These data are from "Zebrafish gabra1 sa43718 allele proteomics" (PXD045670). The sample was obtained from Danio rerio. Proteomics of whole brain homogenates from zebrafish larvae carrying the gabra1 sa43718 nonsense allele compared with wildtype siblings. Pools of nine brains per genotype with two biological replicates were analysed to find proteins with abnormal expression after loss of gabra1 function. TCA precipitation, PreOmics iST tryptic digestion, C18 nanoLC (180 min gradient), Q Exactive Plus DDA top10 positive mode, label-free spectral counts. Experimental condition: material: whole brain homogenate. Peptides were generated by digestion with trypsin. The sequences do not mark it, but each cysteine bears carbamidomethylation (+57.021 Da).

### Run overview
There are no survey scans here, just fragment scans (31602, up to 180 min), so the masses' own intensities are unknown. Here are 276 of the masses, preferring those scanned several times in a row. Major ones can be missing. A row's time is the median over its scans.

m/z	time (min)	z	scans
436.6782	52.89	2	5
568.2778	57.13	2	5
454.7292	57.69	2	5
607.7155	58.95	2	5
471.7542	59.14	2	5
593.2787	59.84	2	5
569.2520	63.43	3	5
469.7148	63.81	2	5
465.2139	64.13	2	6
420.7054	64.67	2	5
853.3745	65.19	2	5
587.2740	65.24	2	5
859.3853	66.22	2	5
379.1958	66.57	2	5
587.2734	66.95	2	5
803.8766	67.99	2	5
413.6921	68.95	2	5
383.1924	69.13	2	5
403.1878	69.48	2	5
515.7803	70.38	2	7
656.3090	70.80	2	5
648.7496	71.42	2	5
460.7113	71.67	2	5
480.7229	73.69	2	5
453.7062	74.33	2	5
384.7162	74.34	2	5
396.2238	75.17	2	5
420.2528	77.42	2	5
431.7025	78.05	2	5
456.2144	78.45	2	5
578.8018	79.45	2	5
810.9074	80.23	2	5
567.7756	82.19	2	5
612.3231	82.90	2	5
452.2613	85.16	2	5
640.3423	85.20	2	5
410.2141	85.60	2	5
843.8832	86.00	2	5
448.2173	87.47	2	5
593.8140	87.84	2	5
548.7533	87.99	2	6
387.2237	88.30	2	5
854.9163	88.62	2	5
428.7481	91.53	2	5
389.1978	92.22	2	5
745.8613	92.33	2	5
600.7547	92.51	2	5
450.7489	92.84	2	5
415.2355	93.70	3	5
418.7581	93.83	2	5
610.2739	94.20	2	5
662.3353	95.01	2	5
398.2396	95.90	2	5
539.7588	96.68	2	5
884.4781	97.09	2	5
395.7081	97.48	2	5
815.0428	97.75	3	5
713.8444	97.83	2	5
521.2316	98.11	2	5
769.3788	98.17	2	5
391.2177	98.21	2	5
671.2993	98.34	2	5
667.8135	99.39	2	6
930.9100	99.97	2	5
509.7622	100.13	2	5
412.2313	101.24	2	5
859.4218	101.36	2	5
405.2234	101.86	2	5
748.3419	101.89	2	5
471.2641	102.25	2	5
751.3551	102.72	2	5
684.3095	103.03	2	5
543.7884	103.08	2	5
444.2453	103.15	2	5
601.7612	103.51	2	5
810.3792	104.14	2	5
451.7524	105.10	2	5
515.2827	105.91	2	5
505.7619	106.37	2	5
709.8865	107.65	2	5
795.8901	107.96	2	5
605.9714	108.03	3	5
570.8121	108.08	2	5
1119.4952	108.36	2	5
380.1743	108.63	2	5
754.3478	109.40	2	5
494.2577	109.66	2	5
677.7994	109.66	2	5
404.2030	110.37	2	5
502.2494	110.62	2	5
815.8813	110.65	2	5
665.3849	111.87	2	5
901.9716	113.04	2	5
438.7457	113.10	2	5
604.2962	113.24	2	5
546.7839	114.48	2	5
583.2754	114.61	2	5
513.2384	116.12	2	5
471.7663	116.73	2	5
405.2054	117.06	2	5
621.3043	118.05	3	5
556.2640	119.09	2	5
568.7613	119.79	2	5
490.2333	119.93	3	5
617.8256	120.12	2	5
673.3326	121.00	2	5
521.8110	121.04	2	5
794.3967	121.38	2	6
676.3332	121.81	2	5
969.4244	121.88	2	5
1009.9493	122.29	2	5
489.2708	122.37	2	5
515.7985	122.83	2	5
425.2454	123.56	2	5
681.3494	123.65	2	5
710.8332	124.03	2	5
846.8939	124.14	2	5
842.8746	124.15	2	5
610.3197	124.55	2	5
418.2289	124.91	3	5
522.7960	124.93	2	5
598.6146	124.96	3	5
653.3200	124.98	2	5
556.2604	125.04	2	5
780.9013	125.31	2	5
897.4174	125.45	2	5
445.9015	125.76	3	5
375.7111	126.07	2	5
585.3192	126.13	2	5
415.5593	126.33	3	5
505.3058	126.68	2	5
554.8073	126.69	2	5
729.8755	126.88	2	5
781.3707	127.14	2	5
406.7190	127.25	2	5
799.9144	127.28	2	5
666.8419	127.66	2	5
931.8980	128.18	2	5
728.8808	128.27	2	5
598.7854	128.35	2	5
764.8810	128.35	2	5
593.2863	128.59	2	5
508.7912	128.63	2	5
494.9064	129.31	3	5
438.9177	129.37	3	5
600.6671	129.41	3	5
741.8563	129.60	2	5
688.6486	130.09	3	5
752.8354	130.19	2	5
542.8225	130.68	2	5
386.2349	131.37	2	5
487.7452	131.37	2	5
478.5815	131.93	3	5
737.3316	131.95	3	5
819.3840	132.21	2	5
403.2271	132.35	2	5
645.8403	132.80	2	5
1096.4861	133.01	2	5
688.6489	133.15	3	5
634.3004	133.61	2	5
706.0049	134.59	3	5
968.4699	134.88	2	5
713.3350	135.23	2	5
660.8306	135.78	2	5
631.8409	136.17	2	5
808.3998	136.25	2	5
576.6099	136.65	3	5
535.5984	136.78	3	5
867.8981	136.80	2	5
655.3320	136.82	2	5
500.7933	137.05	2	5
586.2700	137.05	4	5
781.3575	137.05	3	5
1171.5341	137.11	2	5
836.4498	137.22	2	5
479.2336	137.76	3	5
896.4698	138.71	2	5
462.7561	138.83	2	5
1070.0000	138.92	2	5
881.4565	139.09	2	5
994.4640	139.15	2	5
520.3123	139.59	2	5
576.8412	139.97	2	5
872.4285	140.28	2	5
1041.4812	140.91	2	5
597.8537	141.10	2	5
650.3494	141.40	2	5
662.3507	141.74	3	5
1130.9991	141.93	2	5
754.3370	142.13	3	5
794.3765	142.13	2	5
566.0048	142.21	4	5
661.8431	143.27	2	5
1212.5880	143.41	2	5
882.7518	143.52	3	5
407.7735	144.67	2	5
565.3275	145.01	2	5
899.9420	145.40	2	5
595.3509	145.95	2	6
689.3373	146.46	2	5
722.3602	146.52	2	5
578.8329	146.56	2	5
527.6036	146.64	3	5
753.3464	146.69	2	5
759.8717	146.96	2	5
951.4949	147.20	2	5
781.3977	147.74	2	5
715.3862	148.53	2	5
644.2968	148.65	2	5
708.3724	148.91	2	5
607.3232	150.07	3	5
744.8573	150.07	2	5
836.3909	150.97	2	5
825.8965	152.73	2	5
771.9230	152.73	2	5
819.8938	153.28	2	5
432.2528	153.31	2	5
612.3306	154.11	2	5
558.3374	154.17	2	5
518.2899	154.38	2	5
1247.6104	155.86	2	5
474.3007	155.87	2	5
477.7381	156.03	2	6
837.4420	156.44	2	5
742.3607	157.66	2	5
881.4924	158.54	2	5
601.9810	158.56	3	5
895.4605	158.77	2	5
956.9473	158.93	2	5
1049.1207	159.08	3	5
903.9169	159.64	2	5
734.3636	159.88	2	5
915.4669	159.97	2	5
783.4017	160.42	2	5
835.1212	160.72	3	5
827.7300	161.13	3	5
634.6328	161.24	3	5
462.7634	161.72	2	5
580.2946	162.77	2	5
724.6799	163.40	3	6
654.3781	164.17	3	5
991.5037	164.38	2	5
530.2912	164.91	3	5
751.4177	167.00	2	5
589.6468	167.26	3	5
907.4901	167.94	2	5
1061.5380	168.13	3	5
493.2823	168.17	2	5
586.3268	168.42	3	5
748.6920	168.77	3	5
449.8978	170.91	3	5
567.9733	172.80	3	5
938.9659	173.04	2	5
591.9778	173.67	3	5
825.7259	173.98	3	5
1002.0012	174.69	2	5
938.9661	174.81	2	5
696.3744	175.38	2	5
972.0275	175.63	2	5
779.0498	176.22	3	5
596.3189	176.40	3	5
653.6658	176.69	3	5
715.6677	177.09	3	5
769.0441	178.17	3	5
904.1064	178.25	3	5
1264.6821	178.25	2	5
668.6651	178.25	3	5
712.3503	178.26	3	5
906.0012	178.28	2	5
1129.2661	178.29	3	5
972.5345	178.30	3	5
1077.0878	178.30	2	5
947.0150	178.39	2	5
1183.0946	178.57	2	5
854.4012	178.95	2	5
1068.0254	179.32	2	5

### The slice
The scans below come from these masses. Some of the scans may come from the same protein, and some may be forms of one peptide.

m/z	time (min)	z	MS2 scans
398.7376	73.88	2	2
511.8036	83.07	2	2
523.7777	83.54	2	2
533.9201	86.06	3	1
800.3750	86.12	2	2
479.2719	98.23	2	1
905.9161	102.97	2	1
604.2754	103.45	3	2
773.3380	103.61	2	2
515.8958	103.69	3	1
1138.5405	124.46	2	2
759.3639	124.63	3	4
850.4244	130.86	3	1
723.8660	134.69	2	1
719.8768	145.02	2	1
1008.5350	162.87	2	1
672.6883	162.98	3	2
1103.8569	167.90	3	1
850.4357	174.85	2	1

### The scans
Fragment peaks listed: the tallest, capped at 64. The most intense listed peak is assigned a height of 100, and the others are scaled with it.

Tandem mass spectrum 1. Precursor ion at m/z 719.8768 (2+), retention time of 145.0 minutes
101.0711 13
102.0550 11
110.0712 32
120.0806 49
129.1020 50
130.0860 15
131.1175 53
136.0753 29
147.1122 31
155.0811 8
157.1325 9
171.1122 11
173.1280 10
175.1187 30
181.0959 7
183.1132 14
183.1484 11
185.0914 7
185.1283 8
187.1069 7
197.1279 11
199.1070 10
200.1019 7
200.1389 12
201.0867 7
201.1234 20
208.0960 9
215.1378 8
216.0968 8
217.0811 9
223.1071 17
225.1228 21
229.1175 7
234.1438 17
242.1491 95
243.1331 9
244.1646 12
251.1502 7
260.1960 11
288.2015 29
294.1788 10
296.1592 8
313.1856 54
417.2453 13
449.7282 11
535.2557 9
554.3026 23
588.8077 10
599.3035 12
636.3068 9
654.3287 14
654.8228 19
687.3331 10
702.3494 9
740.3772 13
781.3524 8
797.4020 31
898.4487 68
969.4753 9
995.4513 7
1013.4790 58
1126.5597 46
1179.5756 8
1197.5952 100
Peptide call: LQALDTGWHELR
Match probability: 0.99
From: Spectrin beta chain (sptbn2, F1QXB0)
Fragment ions: Q immonium 101.0711, E immonium 102.0550, H immonium 110.0712, internal AL-CO 157.1325, y1 175.1187, internal AL 185.1283, internal QA 200.1019, internal LD-CO 201.1234, internal EL-CO 215.1378, internal DT 217.0811, b2-NH3 225.1228, internal LD 229.1175, b2 242.1491, internal EL 243.1331, y2 288.2015, b3-NH3 296.1592, b3 313.1856, y3 417.2453, y7^2 449.7282, y4 554.3026, y10^2 599.3035, y11-H2O^2 654.3287, y11-NH3^2 654.8228, y5 740.3772, y6 797.4020, y7 898.4487, y8 1013.4790, y9 1126.5597, y10-H2O 1179.5756, y10 1197.5952

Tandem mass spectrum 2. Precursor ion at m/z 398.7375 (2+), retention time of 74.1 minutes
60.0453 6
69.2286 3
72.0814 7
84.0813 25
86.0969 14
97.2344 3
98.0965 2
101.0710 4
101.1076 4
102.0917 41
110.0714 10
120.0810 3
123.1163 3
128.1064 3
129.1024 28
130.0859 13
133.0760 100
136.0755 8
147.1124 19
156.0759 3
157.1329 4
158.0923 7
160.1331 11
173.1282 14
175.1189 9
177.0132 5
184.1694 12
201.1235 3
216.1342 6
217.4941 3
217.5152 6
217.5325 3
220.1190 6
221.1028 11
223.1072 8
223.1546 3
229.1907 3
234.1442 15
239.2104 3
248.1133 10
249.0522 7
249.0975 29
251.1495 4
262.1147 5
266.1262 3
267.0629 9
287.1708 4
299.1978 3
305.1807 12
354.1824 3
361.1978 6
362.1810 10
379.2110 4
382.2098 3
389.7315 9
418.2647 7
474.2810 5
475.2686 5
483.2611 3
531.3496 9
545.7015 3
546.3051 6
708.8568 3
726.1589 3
Peptide call: QHLLASK
Match probability: 0.99
From: Spectrin beta chain (sptbn2, F1QXB0)
Fragment ions: S immonium 60.0453, K-NH3 immonium 84.0813, L/I immonium 86.0969, a1 101.0710, K immonium 101.1076, H immonium 110.0714, y1-H2O 129.1024, y1-NH3 130.0859, y1 147.1124, y4-NH3^2 201.1235, y2-H2O 216.1342, y2 234.1442, b2-H2O 248.1133, b2-NH3 249.0975, b2 266.1262, y3-H2O 287.1708, y3 305.1807, b3-H2O 361.1978, b3-NH3 362.1810, b3 379.2110, prec-H2O^2 389.7315, y4 418.2647, b4-H2O 474.2810, b4-NH3 475.2686, y5 531.3496, b5-NH3 546.3051

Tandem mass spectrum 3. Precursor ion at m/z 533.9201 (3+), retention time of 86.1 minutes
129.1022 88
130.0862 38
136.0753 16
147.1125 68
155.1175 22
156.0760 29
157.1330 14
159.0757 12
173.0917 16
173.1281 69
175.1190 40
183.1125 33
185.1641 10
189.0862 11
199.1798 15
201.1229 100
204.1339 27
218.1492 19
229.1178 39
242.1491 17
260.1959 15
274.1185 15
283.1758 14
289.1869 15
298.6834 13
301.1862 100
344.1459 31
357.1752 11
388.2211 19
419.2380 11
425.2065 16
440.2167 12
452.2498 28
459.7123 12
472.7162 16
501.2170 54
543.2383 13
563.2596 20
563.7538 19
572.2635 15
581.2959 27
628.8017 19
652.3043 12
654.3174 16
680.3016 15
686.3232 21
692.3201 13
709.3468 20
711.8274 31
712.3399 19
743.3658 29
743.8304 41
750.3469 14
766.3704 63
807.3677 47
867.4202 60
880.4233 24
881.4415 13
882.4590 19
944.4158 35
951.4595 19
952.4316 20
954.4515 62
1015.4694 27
Peptide call: IDDIQAHGTNM(ox)SPGK
Match probability: 0.99
From: Spectrin beta chain (sptbn2, F1QXB0)
Fragment ions: y1-H2O 129.1022, y1-NH3 130.0862, y1 147.1125, a2 201.1229, y2 204.1339, b2 229.1178, y3-H2O 283.1758, y3 301.1862, b3 344.1459, internal DIQ 357.1752, y4 388.2211, y9^2 472.7162, y11-H2O^2 563.2596, y11-NH3^2 563.7538, y11^2 572.2635, y12^2 628.8017, y13-CH4SO^2 654.3174, y13^2 686.3232, y8-CH4SO 743.3658, y14^2 743.8304, y7 750.3469, y8 807.3677, y9-CH4SO 880.4233, y9 944.4158, b9 951.4595, y10 1015.4694

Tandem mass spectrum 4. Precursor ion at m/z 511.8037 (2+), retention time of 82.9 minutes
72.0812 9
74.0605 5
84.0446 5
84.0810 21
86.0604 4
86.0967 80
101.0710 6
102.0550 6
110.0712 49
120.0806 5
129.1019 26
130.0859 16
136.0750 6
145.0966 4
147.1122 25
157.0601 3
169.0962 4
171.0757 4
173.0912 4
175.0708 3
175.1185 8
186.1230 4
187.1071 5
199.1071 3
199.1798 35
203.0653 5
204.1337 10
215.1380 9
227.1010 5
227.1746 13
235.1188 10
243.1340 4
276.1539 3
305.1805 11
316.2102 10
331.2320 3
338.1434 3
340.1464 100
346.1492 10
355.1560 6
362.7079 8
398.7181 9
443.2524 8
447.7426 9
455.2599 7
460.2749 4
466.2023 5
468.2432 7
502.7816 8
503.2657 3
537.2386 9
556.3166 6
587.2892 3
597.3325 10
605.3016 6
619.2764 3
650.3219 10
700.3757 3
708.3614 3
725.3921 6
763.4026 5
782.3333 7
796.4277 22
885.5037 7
Peptide call: LLAQHEAIK
Match probability: 0.99
From: Spectrin beta chain (sptbn2, F1QXB0)
Fragment ions: E-H2O immonium 84.0446, K-NH3 immonium 84.0810, L/I immonium 86.0967, Q immonium 101.0710, E immonium 102.0550, H immonium 110.0712, y1-H2O 129.1019, y1-NH3 130.0859, y1 147.1122, a2 199.1798, b2 227.1746, y3 331.2320, internal HEA 338.1434, y7^2 398.7181, y4-NH3 443.2524, y8^2 455.2599, y4 460.2749, internal AQHE 466.2023, y5 597.3325, y6-NH3 708.3614, y6 725.3921, b7 763.4026, y7 796.4277

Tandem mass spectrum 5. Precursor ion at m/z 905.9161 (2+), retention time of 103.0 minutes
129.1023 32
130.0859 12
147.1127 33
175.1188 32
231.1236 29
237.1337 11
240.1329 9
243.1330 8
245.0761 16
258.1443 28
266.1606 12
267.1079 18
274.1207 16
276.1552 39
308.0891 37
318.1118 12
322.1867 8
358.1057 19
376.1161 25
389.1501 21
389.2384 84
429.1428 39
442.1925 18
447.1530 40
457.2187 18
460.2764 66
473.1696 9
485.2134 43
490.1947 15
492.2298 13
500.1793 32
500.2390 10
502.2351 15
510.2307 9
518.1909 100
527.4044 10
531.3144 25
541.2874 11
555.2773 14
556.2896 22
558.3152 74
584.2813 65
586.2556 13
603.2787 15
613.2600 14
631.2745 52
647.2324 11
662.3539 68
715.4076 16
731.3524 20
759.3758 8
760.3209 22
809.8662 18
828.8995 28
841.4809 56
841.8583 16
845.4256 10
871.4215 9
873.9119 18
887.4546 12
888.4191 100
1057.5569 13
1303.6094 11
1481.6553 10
Peptide call: KHEDFLTTM(ox)EASEEK
Match probability: 0.90
From: Spectrin beta chain (sptbn2, F1QXB0)
Fragment ions: y1-H2O 129.1023, y1-NH3 130.0859, y1 147.1127, y2-H2O 258.1443, b2 266.1606, y2 276.1552, y4 492.2298, b4 510.2307, y14-CH4SO^2 809.8662, y14^2 841.8583, prec-CH4SO^2 873.9119, y13-CH4SO 1481.6553

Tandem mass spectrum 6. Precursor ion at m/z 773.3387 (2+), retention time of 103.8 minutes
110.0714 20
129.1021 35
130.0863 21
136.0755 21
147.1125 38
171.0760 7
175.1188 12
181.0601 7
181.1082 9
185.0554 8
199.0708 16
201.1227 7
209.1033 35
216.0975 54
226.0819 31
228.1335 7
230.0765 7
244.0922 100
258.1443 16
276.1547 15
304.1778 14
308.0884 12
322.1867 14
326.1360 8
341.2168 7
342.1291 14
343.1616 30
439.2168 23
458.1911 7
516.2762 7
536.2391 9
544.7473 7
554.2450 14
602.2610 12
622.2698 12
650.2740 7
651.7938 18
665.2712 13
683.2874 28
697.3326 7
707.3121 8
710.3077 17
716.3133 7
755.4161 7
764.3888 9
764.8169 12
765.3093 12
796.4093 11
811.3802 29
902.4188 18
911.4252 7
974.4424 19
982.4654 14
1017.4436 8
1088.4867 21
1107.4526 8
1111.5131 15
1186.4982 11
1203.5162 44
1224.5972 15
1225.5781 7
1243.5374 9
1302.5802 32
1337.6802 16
Peptide call: NEVDNYKEDYEK
Match probability: 0.99
From: Spectrin beta chain (sptbn2, F1QXB0)
Fragment ions: y1-H2O 129.1021, y1-NH3 130.0863, Y immonium 136.0755, y1 147.1125, a2 216.0975, b2-H2O 226.0819, internal DN 230.0765, b2 244.0922, y2-H2O 258.1443, y2 276.1547, b3-NH3 326.1360, b3 343.1616, y3 439.2168, b4 458.1911, y4-H2O 536.2391, y8^2 544.7473, y4 554.2450, y9^2 602.2610, y10^2 651.7938, y5-H2O 665.2712, y5 683.2874, y11-H2O^2 707.3121, y11^2 716.3133, prec-NH3^2 764.8169, y6 811.3802, y7 974.4424, y8 1088.4867, b9 1107.4526, y9 1203.5162, y10 1302.5802

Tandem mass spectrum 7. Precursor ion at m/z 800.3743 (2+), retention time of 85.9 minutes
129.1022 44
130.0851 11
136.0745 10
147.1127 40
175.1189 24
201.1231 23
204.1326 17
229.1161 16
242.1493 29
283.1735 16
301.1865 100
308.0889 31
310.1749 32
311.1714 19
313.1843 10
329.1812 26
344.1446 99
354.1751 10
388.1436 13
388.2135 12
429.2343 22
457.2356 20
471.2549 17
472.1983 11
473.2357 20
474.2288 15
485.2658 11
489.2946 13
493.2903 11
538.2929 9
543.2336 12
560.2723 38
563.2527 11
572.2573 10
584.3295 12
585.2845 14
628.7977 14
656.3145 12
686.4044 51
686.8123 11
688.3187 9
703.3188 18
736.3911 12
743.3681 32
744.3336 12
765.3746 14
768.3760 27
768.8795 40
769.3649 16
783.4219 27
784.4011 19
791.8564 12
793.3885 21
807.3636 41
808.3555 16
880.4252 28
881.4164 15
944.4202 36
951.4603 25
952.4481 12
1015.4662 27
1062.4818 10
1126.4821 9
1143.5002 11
The same neutral mass as scan 3, in a different charge state and at about the same time. The peaks in common include that scan's y2, y3, y4, y8, y9, y10, y11^2 and y12^2.
Peptide call: IDDIQAHGTNM(ox)SPGK
Match probability: 0.99
From: Spectrin beta chain (sptbn2, F1QXB0)
Fragment ions: y1-H2O 129.1022, y1-NH3 130.0851, y1 147.1127, a2 201.1231, y2 204.1326, b2 229.1161, internal IQ 242.1493, y3-H2O 283.1735, y3 301.1865, internal IQA 313.1843, b3 344.1446, y4 388.2135, a4 429.2343, b4 457.2356, y5-CH4SO 471.2549, internal DDIQ 472.1983, y11-H2O^2 563.2527, y11^2 572.2573, b5 585.2845, y12^2 628.7977, b6 656.3145, y8-CH4SO 743.3681, prec-CH4SO^2 768.3760, prec-CH4SO^2+i 768.8795, prec-NH3^2 791.8564, b7 793.3885, y8 807.3636, y9-CH4SO 880.4252, y9 944.4202, b9 951.4603, y10 1015.4662, y11-NH3 1126.4821, y11 1143.5002

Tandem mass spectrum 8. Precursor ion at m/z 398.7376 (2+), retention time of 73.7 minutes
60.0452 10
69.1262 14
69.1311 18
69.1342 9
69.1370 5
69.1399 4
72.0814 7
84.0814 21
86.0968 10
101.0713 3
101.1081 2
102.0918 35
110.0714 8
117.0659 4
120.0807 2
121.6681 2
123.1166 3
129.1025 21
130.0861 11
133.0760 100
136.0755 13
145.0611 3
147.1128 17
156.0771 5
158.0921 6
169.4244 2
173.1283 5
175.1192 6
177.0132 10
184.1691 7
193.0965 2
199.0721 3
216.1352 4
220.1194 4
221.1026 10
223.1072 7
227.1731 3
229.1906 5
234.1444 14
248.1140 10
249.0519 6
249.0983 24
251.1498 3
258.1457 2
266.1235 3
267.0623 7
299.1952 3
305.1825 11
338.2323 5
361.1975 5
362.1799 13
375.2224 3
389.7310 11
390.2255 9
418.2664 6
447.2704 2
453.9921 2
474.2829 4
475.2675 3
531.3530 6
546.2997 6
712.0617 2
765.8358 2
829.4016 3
The same precursor as scan 2 and at about the same time. The peaks in common include scan 2's b2, y1, y2, y3, y4 and y5.
Peptide call: QHLLASK
Match probability: 0.99
From: Spectrin beta chain (sptbn2, F1QXB0)
Fragment ions: S immonium 60.0452, K-NH3 immonium 84.0814, L/I immonium 86.0968, a1 101.0713, K immonium 101.1081, H immonium 110.0714, y1-H2O 129.1025, y1-NH3 130.0861, y1 147.1128, y2-H2O 216.1352, y2 234.1444, b2-H2O 248.1140, b2-NH3 249.0983, b2 266.1235, y3 305.1825, b3-H2O 361.1975, b3-NH3 362.1799, prec-H2O^2 389.7310, prec-NH3^2 390.2255, y4 418.2664, b4-H2O 474.2829, b4-NH3 475.2675, y5 531.3530, b5-NH3 546.2997

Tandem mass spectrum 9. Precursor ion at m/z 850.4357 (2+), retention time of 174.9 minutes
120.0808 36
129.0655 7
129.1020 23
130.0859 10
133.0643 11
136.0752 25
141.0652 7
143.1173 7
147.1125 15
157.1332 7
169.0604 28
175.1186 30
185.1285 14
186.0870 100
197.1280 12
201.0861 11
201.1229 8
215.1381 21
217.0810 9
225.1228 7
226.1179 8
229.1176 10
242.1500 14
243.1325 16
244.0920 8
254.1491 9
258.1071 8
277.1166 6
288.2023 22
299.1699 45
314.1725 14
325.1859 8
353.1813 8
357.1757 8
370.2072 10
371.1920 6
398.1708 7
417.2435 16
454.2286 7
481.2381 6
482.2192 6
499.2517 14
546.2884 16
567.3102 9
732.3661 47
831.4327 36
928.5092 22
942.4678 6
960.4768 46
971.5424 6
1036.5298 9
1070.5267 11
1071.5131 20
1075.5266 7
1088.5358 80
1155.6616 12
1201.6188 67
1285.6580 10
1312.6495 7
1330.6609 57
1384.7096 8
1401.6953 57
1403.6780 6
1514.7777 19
Peptide call: GQLAEIQEVWEELR
Match probability: 0.99
From: Spectrin beta chain (sptbn2, F1QXB0)
Fragment ions: internal LA-CO 157.1332, b2-NH3 169.0604, y1 175.1186, internal LA 185.1285, b2 186.0870, internal AE 201.0861, internal EV-CO 201.1229, internal EI-CO 215.1381, internal EI-H2O 225.1228, internal EV 229.1176, internal QL 242.1500, internal EI 243.1325, internal QE 258.1071, y2 288.2023, b3 299.1699, internal LAE 314.1725, b4-NH3 353.1813, internal QEV 357.1757, b4 370.2072, internal EIQ 371.1920, y3 417.2435, b5-H2O 481.2381, b5-NH3 482.2192, b5 499.2517, y4 546.2884, y5 732.3661, y6 831.4327, y7-H2O 942.4678, y7 960.4768, y8-H2O 1070.5267, y8-NH3 1071.5131, y8 1088.5358, y9 1201.6188, y10-H2O 1312.6495, y10 1330.6609, y11 1401.6953, y12 1514.7777

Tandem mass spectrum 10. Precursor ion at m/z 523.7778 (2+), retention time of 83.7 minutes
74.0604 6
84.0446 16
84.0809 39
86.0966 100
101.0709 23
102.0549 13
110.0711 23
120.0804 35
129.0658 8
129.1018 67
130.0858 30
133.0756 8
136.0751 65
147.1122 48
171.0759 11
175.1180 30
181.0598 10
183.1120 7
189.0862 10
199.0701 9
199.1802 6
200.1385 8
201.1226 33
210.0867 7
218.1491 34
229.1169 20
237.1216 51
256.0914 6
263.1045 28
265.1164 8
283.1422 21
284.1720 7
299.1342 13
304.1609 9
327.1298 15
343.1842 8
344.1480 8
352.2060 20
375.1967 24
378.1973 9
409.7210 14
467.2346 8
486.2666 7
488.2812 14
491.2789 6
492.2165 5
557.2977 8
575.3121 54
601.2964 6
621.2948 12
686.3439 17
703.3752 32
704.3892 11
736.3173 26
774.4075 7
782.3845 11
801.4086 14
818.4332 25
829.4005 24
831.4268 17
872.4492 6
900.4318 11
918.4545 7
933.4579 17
Peptide call: LDDLRSEAK
Match probability: 0.99
From: Spectrin beta chain (sptbn2, F1QXB0)
Fragment ions: E-H2O immonium 84.0446, K-NH3 immonium 84.0809, L/I immonium 86.0966, E immonium 102.0549, y1-H2O 129.1018, y1-NH3 130.0858, y1 147.1122, y2-H2O 200.1385, a2 201.1226, y2 218.1491, b2 229.1169, b3 344.1480, y6^2 352.2060, y7^2 409.7210, y8^2 467.2346, internal LRSE 486.2666, y7-NH3 801.4086, y7 818.4332, b7 829.4005, a8 872.4492, b8 900.4318, y8 933.4579

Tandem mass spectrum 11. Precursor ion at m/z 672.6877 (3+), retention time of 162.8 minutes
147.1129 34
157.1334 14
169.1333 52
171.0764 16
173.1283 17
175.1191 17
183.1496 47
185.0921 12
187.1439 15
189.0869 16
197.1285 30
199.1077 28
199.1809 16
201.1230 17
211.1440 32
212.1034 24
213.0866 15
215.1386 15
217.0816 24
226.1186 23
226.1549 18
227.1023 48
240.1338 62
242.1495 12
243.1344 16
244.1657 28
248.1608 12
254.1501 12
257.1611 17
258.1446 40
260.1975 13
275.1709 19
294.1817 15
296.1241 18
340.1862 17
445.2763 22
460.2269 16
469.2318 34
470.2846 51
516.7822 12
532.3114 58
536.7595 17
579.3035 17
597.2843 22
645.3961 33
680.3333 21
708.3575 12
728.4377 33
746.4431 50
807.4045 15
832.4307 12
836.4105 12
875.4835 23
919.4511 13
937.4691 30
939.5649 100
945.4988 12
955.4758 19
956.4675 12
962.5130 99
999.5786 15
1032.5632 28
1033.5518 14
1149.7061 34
Peptide call: EKPELEQTVSETLSGLQK
Match probability: 0.99
From: Spectrin beta chain (sptbn2, F1QXB0)
Fragment ions: y1 147.1129, b2-H2O 240.1338, y2-H2O 257.1611, b2 258.1446, y2 275.1709, internal PEL 340.1862, y4 445.2763, b8-H2O^2 469.2318, y5 532.3114, internal PELEQ 597.2843, y6 645.3961, b6-H2O 708.3575, y7-H2O 728.4377, y7 746.4431, b7-H2O 836.4105, y8 875.4835, b8-H2O 937.4691, y9-NH3 945.4988, b8 955.4758, y9 962.5130

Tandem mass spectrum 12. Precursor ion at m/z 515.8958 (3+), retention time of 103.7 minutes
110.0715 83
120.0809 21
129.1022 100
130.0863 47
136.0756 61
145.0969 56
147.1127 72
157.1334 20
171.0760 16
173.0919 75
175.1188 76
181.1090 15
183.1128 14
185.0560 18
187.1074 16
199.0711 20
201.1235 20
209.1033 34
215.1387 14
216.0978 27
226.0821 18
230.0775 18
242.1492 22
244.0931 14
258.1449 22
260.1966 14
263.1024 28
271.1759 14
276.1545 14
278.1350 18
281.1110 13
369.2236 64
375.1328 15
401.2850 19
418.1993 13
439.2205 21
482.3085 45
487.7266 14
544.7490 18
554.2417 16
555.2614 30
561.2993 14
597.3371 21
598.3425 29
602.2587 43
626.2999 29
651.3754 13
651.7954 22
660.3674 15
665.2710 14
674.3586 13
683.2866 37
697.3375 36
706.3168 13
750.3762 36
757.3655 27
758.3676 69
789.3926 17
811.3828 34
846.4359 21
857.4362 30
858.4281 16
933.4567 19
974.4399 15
The same neutral mass as scan 6, in a different charge state and at about the same time. Recurring here: that scan's y3, y4, y5, y6, y7, y8^2, y9^2 and y10^2.
Peptide call: NEVDNYKEDYEK
Match probability: 0.99
From: Spectrin beta chain (sptbn2, F1QXB0)
Fragment ions: y1-H2O 129.1022, y1-NH3 130.0863, Y immonium 136.0756, y1 147.1127, a2 216.0978, b2-H2O 226.0821, b2 244.0931, y2-H2O 258.1449, y2 276.1545, y3 439.2205, y7^2 487.7266, y8^2 544.7490, y4 554.2417, y9^2 602.2587, y10^2 651.7954, y5-H2O 665.2710, y5 683.2866, y6 811.3828, y7 974.4399

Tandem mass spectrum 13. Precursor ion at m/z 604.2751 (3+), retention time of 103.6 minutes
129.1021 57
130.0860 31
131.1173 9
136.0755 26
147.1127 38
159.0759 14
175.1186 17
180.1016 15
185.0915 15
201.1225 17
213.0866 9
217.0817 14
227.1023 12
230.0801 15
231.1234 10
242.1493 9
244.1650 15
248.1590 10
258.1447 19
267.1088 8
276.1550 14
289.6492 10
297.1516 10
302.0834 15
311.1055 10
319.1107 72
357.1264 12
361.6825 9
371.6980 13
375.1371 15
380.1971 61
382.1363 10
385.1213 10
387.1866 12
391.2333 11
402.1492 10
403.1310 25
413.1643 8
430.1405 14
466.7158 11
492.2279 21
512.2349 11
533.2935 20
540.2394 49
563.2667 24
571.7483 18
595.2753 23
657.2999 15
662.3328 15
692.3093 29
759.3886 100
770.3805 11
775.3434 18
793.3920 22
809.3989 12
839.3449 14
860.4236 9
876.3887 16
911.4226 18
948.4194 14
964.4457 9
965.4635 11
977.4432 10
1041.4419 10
The same neutral mass as scan 5, at another charge. Recurring here: that scan's y1, y2 and y4.
Peptide call: KHEDFLTTM(ox)EASEEK
Match probability: 0.99
From: Spectrin beta chain (sptbn2, F1QXB0)
Fragment ions: y1-H2O 129.1021, y1-NH3 130.0860, y1 147.1127, y2-H2O 258.1447, y2 276.1550, y3-H2O 387.1866, y4 492.2279, y5 563.2667, b5 657.2999, y6 692.3093, b6 770.3805, y7-CH4SO 775.3434, y7 839.3449, y8-CH4SO 876.3887, y9-CH4SO 977.4432, y9 1041.4419

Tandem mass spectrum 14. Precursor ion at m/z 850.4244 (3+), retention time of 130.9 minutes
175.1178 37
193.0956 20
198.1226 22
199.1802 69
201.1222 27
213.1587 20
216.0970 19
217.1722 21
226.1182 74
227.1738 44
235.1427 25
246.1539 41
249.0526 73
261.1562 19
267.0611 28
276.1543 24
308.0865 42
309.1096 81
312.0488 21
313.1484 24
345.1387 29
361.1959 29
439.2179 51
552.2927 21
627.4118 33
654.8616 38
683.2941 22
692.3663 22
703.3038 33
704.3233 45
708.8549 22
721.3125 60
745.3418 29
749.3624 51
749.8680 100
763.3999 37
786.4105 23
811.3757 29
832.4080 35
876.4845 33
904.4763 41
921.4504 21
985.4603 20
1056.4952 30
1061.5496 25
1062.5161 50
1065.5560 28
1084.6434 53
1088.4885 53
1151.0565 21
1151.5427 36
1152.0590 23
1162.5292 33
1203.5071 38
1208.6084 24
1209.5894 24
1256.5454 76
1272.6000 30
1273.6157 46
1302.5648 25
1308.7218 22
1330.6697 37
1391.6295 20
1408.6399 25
Relative to scan 12, the neutral mass is about 1003.59 Da heavier. Recurring here: that scan's y2, y3, y5 and y6.
Peptide call: LLAQHEAIKNEVDNYKEDYEK
Match probability: 0.99
From: Spectrin beta chain (sptbn2, F1QXB0)
Fragment ions: a2 199.1802, b2 227.1738, y2 276.1543, y3 439.2179, y5 683.2941, b6 692.3663, b7 763.3999, y6 811.3757, b8 876.4845, y16-NH3^2 985.4603, y17^2 1062.5161, y8 1088.4885, y9 1203.5071, y20-H2O^2 1209.5894, y10 1302.5648

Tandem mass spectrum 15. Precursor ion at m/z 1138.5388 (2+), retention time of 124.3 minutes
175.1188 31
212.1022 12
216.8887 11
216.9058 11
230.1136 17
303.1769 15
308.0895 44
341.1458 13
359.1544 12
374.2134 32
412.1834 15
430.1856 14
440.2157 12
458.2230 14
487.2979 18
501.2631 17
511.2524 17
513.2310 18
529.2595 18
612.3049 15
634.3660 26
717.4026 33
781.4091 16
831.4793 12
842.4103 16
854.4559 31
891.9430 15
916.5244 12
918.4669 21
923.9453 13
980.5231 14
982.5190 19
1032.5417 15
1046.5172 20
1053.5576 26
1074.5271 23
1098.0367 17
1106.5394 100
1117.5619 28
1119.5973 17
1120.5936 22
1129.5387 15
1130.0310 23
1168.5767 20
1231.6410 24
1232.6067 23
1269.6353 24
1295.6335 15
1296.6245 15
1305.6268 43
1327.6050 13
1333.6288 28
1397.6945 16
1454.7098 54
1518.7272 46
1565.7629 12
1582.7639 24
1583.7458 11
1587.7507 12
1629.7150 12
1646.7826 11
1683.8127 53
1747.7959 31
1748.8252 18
Peptide call: ATGAEVTQGQTDAQHM(ox)FLAQR
Match probability: 0.98
From: Spectrin beta chain (sptbn2, F1QXB0)
Fragment ions: y1 175.1188, b3-H2O 212.1022, b3 230.1136, y2 303.1769, internal TGAE 359.1544, y3 374.2134, b5-H2O 412.1834, b5 430.1856, internal EVTQ 458.2230, y4 487.2979, a6 501.2631, b6-H2O 511.2524, b6 529.2595, b7-H2O 612.3049, y5 634.3660, y6-CH4SO 717.4026, y6 781.4091, y7-CH4SO 854.4559, y16-CH4SO^2 891.9430, y7 918.4669, y16^2 923.9453, y8-CH4SO 982.5190, y8 1046.5172, y9-CH4SO 1053.5576, prec-CH4SO^2 1106.5394, y9 1117.5619, prec-H2O^2 1129.5387, prec-NH3^2 1130.0310, y10-CH4SO 1168.5767, y11-CH4SO 1269.6353, y11 1333.6288, y12-CH4SO 1397.6945, y13-CH4SO 1454.7098, y13 1518.7272, y14-CH4SO 1582.7639, y14 1646.7826, y15-CH4SO 1683.8127, y15 1747.7959

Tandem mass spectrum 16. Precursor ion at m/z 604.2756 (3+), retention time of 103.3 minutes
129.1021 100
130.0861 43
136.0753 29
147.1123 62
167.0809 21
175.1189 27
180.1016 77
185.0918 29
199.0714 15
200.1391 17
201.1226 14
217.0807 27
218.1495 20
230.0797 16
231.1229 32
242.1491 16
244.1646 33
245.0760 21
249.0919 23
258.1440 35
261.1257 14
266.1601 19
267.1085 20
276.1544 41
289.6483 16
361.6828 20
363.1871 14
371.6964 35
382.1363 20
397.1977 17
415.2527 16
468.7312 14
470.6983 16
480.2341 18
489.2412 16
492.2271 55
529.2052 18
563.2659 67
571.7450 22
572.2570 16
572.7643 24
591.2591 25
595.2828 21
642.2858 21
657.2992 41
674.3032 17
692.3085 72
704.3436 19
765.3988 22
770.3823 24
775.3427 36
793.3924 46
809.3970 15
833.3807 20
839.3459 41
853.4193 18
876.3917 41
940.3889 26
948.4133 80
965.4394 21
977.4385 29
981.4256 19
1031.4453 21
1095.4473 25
Same precursor as scan 13 and at about the same time. Shared peaks include that scan's b5, b6, y1, y2, y4, y5, y6 and y7.
Peptide call: KHEDFLTTM(ox)EASEEK
Match probability: 0.99
From: Spectrin beta chain (sptbn2, F1QXB0)
Fragment ions: y1-H2O 129.1021, y1-NH3 130.0861, y1 147.1123, y2-H2O 258.1440, b2 266.1601, y2 276.1544, internal HED 382.1363, y8^2 470.6983, y4 492.2271, internal HEDF 529.2052, y5 563.2659, b5 657.2992, y6-H2O 674.3032, y6 692.3085, b6 770.3823, y7-CH4SO 775.3427, y7 839.3459, b7-H2O 853.4193, y8-CH4SO 876.3917, y8 940.3889, y9-CH4SO 977.4385
Apparently also in the isolation window: IM(ox)DEIDEEAK, charge 2, m/z 604.77; its peaks: y2 218.1495, b2 261.1257, y5 591.2591, y6 704.3436, y7 833.3807, y8 948.4133, y9 1095.4473

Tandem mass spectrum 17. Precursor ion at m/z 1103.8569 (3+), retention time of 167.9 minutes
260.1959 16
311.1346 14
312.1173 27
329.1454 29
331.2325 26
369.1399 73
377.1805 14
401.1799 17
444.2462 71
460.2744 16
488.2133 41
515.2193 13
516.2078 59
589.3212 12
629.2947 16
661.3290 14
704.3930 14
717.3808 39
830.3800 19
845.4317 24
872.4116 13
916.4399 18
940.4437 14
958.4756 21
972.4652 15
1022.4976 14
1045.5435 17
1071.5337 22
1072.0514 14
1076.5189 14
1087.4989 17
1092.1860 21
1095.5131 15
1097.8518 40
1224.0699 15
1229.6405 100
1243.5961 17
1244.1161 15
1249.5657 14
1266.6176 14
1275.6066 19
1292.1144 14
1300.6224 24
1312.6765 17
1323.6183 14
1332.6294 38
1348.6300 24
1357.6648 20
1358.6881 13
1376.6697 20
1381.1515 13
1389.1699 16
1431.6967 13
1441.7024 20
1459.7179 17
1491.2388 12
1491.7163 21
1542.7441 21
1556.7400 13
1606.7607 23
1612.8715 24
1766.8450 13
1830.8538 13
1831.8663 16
Peptide call: QAEGFLNSQEYVLSHTEM(ox)PSSLQGAEEAIK
Match probability: 0.99
From: Spectrin beta chain (sptbn2, F1QXB0)
Fragment ions: y2 260.1959, b3-H2O 311.1346, b3-NH3 312.1173, b3 329.1454, y3 331.2325, b4-NH3 369.1399, y4 460.2744, b5-H2O 515.2193, b5-NH3 516.2078, y5 589.3212, b6-NH3 629.2947, y7 717.3808, b8-NH3 830.3800, y8 845.4317, y16^2 872.4116, y18^2 972.4652, y10 1045.5435, prec-H2O^3 1097.8518, b22-H2O^2 1224.0699, y12 1229.6405, b11-H2O 1249.5657, y23-H2O^2 1266.6176, y23^2 1275.6066, y24-CH4SO^2 1300.6224, y13-CH4SO 1312.6765, y24-H2O^2 1323.6183, y24^2 1332.6294, b12-H2O 1348.6300, y13-H2O 1358.6881, y13 1376.6697, y25^2 1389.1699, y27^2 1491.2388, y15 1606.7607, y17-CH4SO 1766.8450, y17 1830.8538, y17+i 1831.8663

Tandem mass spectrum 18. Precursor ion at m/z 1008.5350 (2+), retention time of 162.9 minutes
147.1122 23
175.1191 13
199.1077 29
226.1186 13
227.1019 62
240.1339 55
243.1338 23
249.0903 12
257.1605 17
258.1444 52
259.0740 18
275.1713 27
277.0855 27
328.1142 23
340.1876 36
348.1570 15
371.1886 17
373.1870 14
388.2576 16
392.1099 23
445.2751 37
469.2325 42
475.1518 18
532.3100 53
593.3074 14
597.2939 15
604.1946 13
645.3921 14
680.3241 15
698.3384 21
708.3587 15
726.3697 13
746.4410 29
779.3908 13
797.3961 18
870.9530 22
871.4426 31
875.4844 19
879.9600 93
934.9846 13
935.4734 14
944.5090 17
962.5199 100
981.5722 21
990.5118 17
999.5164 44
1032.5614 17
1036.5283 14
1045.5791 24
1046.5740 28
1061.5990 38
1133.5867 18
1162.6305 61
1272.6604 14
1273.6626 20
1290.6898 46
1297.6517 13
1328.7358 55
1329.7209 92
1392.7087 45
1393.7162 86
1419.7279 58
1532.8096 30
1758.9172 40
Same neutral mass as scan 11, in a different charge state and at about the same time. Shared peaks include that scan's y1, y2, y4, y5, y6, y7, y8 and y9.
Peptide call: EKPELEQTVSETLSGLQK
Match probability: 0.90
From: Spectrin beta chain (sptbn2, F1QXB0)
Fragment ions: y1 147.1122, internal PE-CO 199.1077, internal PE 227.1019, b2-H2O 240.1339, internal EL 243.1338, y2-H2O 257.1605, b2 258.1444, y2 275.1713, internal PEL 340.1876, y3 388.2576, y4 445.2751, internal PELE 469.2325, y5 532.3100, y6 645.3921, internal PELEQT 698.3384, b6-H2O 708.3587, b6 726.3697, y7 746.4410, y16-H2O^2 870.9530, b16^2 871.4426, y8 875.4844, y16^2 879.9600, b17^2 935.4734, y9-H2O 944.5090, y9 962.5199, prec-H2O^2 999.5164, b9-H2O 1036.5283, y10 1061.5990, y11 1162.6305, y12-H2O 1272.6604, y12-NH3 1273.6626, y12 1290.6898, y13 1419.7279, y14 1532.8096, y16 1758.9172

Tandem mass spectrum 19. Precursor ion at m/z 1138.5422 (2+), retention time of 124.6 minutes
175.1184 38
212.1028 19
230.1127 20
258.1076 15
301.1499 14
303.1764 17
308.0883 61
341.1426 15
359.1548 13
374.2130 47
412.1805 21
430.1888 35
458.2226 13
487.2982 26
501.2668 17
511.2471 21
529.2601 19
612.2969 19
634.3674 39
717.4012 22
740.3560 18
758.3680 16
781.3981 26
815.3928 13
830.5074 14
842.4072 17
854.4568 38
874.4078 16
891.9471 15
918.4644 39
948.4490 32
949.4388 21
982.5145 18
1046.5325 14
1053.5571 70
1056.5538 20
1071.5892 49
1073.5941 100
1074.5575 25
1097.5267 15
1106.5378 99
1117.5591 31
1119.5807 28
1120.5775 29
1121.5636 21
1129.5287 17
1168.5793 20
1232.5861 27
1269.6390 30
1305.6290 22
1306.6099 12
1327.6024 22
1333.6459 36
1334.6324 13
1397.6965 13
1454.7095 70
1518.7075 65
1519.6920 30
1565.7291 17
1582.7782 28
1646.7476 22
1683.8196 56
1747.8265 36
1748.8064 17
Same precursor as scan 15 and at about the same time. Recurring here: scan 15's y6, y7, y8, y9, y11, y13, y14 and y15.
Peptide call: ATGAEVTQGQTDAQHM(ox)FLAQR
Match probability: 0.99
From: Spectrin beta chain (sptbn2, F1QXB0)
Fragment ions: y1 175.1184, b3-H2O 212.1028, b3 230.1127, internal GAE 258.1076, b4 301.1499, y2 303.1764, internal TGAE 359.1548, y3 374.2130, b5-H2O 412.1805, b5 430.1888, internal EVTQ 458.2226, y4 487.2982, a6 501.2668, b6-H2O 511.2471, b6 529.2601, b7-H2O 612.2969, y5 634.3674, y6-CH4SO 717.4012, b8-H2O 740.3560, b8 758.3680, y6 781.3981, b9 815.3928, y15-CH4SO^2 842.4072, y7-CH4SO 854.4568, y15^2 874.4078, y7 918.4644, y8-CH4SO 982.5145, y8 1046.5325, y9-CH4SO 1053.5571, prec-CH4SO^2 1106.5378, y9 1117.5591, prec-H2O^2 1129.5287, y10-CH4SO 1168.5793, y10 1232.5861, y11 1333.6459, y12-CH4SO 1397.6965, y13-CH4SO 1454.7095, y13 1518.7075, y14-CH4SO 1582.7782, y14 1646.7476, y15-CH4SO 1683.8196, y15 1747.8265

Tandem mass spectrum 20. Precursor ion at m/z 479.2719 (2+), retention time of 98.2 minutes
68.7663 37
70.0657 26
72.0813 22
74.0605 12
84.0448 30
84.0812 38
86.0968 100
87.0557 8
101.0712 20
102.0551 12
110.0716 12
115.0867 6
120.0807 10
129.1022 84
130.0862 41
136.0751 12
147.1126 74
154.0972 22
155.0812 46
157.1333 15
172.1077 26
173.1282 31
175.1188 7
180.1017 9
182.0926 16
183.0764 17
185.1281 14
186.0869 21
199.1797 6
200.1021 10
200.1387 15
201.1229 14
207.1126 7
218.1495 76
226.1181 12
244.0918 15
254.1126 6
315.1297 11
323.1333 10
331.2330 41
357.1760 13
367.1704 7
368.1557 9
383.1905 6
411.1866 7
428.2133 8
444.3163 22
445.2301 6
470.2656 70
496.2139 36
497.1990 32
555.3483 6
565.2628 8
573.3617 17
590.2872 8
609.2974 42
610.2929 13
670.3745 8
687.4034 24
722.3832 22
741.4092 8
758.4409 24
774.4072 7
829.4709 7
Peptide call: QAANELLAK
Match probability: 0.99
From: Spectrin beta chain (sptbn2, F1QXB0)
Fragment ions: E-H2O immonium 84.0448, K-NH3 immonium 84.0812, L/I immonium 86.0968, N immonium 87.0557, a1 101.0712, E immonium 102.0551, y1-H2O 129.1022, y1-NH3 130.0862, y1 147.1126, internal LA-CO 157.1333, a2 172.1077, b2-H2O 182.0926, b2-NH3 183.0764, internal LA 185.1281, internal AN 186.0869, b2 200.1021, y2-H2O 200.1387, y2-NH3 201.1229, y2 218.1495, internal NE 244.0918, b3-NH3 254.1126, internal ANE 315.1297, y3 331.2330, internal NEL 357.1760, b4-H2O 367.1704, b4-NH3 368.1557, internal ANEL 428.2133, y4 444.3163, prec-H2O^2 470.2656, b5-H2O 496.2139, b5-NH3 497.1990, y5-H2O 555.3483, y5 573.3617, b6-H2O 609.2974, y6-NH3 670.3745, y6 687.4034, b7-H2O 722.3832, y7-NH3 741.4092, y7 758.4409, y8 829.4709

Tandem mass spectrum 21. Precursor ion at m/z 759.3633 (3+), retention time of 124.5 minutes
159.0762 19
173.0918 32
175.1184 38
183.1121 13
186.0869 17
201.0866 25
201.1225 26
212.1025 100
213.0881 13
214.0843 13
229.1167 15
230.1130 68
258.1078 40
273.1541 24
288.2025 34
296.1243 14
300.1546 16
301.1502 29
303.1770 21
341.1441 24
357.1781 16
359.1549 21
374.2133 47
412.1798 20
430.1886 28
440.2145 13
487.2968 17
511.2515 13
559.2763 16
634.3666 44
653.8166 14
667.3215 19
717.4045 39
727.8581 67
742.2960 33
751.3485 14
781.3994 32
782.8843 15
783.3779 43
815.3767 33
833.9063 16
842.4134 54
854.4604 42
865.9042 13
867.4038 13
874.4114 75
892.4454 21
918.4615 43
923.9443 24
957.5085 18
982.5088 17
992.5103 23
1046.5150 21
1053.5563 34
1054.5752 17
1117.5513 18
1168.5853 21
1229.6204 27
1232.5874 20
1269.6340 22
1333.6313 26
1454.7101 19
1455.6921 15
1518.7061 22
The same neutral mass as scan 19, in a different charge state and at about the same time. The peaks in common include scan 19's y6, y7, y8, y9, y10, y11, y13 and y15^2.
Peptide call: ATGAEVTQGQTDAQHM(ox)FLAQR
Match probability: 0.99
From: Spectrin beta chain (sptbn2, F1QXB0)
Fragment ions: internal TG 159.0762, b2 173.0918, y1 175.1184, internal VT-H2O 183.1121, internal QG 186.0869, internal AE 201.0866, internal VT 201.1225, b3-H2O 212.1025, internal EV 229.1167, b3 230.1130, internal GAE 258.1078, a4 273.1541, internal AEV 300.1546, b4 301.1502, y2 303.1770, internal GAEV 357.1781, internal TGAE 359.1549, y3 374.2133, b5-H2O 412.1798, b5 430.1886, y4 487.2968, b6-H2O 511.2515, y9^2 559.2763, y5 634.3666, y11^2 667.3215, y6-CH4SO 717.4045, y13-NH3^2 751.3485, y6 781.3994, y15-CH4SO^2 842.4134, y7-CH4SO 854.4604, y15-NH3^2 865.9042, y15^2 874.4114, y7 918.4615, y16^2 923.9443, y8 1046.5150, y9-CH4SO 1053.5563, y9 1117.5513, y10-CH4SO 1168.5853, y10 1232.5874, y11-CH4SO 1269.6340, y11 1333.6313, y13-CH4SO 1454.7101, y13 1518.7061

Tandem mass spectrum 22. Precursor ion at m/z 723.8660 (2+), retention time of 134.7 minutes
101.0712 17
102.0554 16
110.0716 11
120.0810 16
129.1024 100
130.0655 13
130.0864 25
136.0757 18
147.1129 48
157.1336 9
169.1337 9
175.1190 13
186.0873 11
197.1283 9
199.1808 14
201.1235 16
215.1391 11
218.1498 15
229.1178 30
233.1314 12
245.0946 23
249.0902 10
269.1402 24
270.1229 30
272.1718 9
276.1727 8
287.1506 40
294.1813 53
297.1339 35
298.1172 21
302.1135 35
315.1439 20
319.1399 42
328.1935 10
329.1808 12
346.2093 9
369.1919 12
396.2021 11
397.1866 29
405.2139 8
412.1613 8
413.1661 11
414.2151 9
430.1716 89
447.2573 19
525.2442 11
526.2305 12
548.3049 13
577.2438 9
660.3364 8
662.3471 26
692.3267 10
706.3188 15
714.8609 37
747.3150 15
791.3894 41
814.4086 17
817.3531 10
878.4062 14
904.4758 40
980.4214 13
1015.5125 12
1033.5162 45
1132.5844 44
Peptide call: QWVELENTTQAK
Match probability: 0.99
From: Spectrin beta chain (sptbn2, F1QXB0)
Fragment ions: a1 101.0712, E immonium 102.0554, y1-H2O 129.1024, y1-NH3 130.0864, y1 147.1129, y2-NH3 201.1235, y2 218.1498, internal VE 229.1178, a2 287.1506, b2-H2O 297.1339, b2-NH3 298.1172, b2 315.1439, y3-NH3 329.1808, y3 346.2093, y7^2 396.2021, b3-NH3 397.1866, b3 414.2151, y4 447.2573, b4-H2O 525.2442, b4-NH3 526.2305, y5 548.3049, y6 662.3471, prec-H2O^2 714.8609, y7 791.3894, y8 904.4758, y9-H2O 1015.5125, y9 1033.5162, y10 1132.5844

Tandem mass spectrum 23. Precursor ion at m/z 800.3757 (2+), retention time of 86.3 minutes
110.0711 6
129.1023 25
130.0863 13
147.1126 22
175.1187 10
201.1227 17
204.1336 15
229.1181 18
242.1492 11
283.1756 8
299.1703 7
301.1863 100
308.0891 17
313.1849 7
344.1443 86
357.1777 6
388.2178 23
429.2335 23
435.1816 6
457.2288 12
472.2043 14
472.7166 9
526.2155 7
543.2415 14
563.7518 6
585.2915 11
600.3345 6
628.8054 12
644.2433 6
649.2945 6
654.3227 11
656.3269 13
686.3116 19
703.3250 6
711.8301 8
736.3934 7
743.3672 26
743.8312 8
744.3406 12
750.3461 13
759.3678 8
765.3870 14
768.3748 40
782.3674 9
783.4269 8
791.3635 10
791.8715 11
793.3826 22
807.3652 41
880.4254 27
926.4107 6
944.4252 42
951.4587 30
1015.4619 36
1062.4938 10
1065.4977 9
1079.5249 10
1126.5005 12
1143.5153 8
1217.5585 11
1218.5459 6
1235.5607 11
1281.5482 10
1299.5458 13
Same neutral mass as scan 3, at another charge and at about the same time. Shared peaks include scan 3's y7, y8, y9, y9^2, y10, y12^2, y13^2 and y14^2.
Peptide call: IDDIQAHGTNM(ox)SPGK
Match probability: 0.99
From: Spectrin beta chain (sptbn2, F1QXB0)
Fragment ions: H immonium 110.0711, y1-H2O 129.1023, y1-NH3 130.0863, y1 147.1126, a2 201.1227, y2 204.1336, b2 229.1181, internal IQ 242.1492, y3-H2O 283.1756, y3 301.1863, internal IQA 313.1849, b3 344.1443, internal DIQ 357.1777, y4 388.2178, a4 429.2335, b4 457.2288, internal DDIQ 472.2043, y9^2 472.7166, y11-NH3^2 563.7518, b5 585.2915, y12^2 628.8054, y6 649.2945, y13-CH4SO^2 654.3227, b6 656.3269, y13^2 686.3116, y14-CH4SO^2 711.8301, y8-CH4SO 743.3672, y14^2 743.8312, y7 750.3461, a7 765.3870, prec-CH4SO^2 768.3748, prec-H2O^2 791.3635, prec-H2O^2+i 791.8715, b7 793.3826, y8 807.3652, y9-CH4SO 880.4254, y9-H2O 926.4107, y9 944.4252, b9 951.4587, y10 1015.4619, b10 1065.4977, y11-CH4SO 1079.5249, y11-NH3 1126.5005, y11 1143.5153, b12-CH4SO 1235.5607, b12-H2O 1281.5482

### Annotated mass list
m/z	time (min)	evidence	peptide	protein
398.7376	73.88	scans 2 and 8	QHLLASK	sptbn2
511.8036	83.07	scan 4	LLAQHEAIK	sptbn2
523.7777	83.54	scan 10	LDDLRSEAK	sptbn2
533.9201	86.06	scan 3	IDDIQAHGTNM(ox)SPGK	sptbn2
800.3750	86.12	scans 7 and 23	IDDIQAHGTNM(ox)SPGK	sptbn2
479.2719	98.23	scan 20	QAANELLAK	sptbn2
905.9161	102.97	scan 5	KHEDFLTTM(ox)EASEEK	sptbn2
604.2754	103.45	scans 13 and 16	KHEDFLTTM(ox)EASEEK	sptbn2
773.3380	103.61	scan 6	NEVDNYKEDYEK	sptbn2
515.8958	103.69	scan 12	NEVDNYKEDYEK	sptbn2
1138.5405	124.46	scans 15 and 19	ATGAEVTQGQTDAQHM(ox)FLAQR	sptbn2
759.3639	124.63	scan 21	ATGAEVTQGQTDAQHM(ox)FLAQR	sptbn2
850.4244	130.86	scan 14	LLAQHEAIKNEVDNYKEDYEK	sptbn2
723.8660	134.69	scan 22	QWVELENTTQAK	sptbn2
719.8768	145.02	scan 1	LQALDTGWHELR	sptbn2
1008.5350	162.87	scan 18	EKPELEQTVSETLSGLQK	sptbn2
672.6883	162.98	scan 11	EKPELEQTVSETLSGLQK	sptbn2
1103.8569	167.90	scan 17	QAEGFLNSQEYVLSHTEM(ox)PSSLQGAEEAIK	sptbn2
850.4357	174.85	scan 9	GQLAEIQEVWEELR	sptbn2

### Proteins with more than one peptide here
- Scans 1, 2, 3, 4, 5, 6, 7, 8, 9, 10, 11, 12, 13, 14, 15, 16, 17, 18, 19, 20, 21, 22 and 23: 14 peptides of Spectrin beta chain (sptbn2, F1QXB0). These scans cover residues 1051-1059, 1074-1087, 1139-1159, 1162-1194, 1219-1263, 1301-1309, 1382-1411, 1518-1524 and 1580-1594 of its 2391 residues.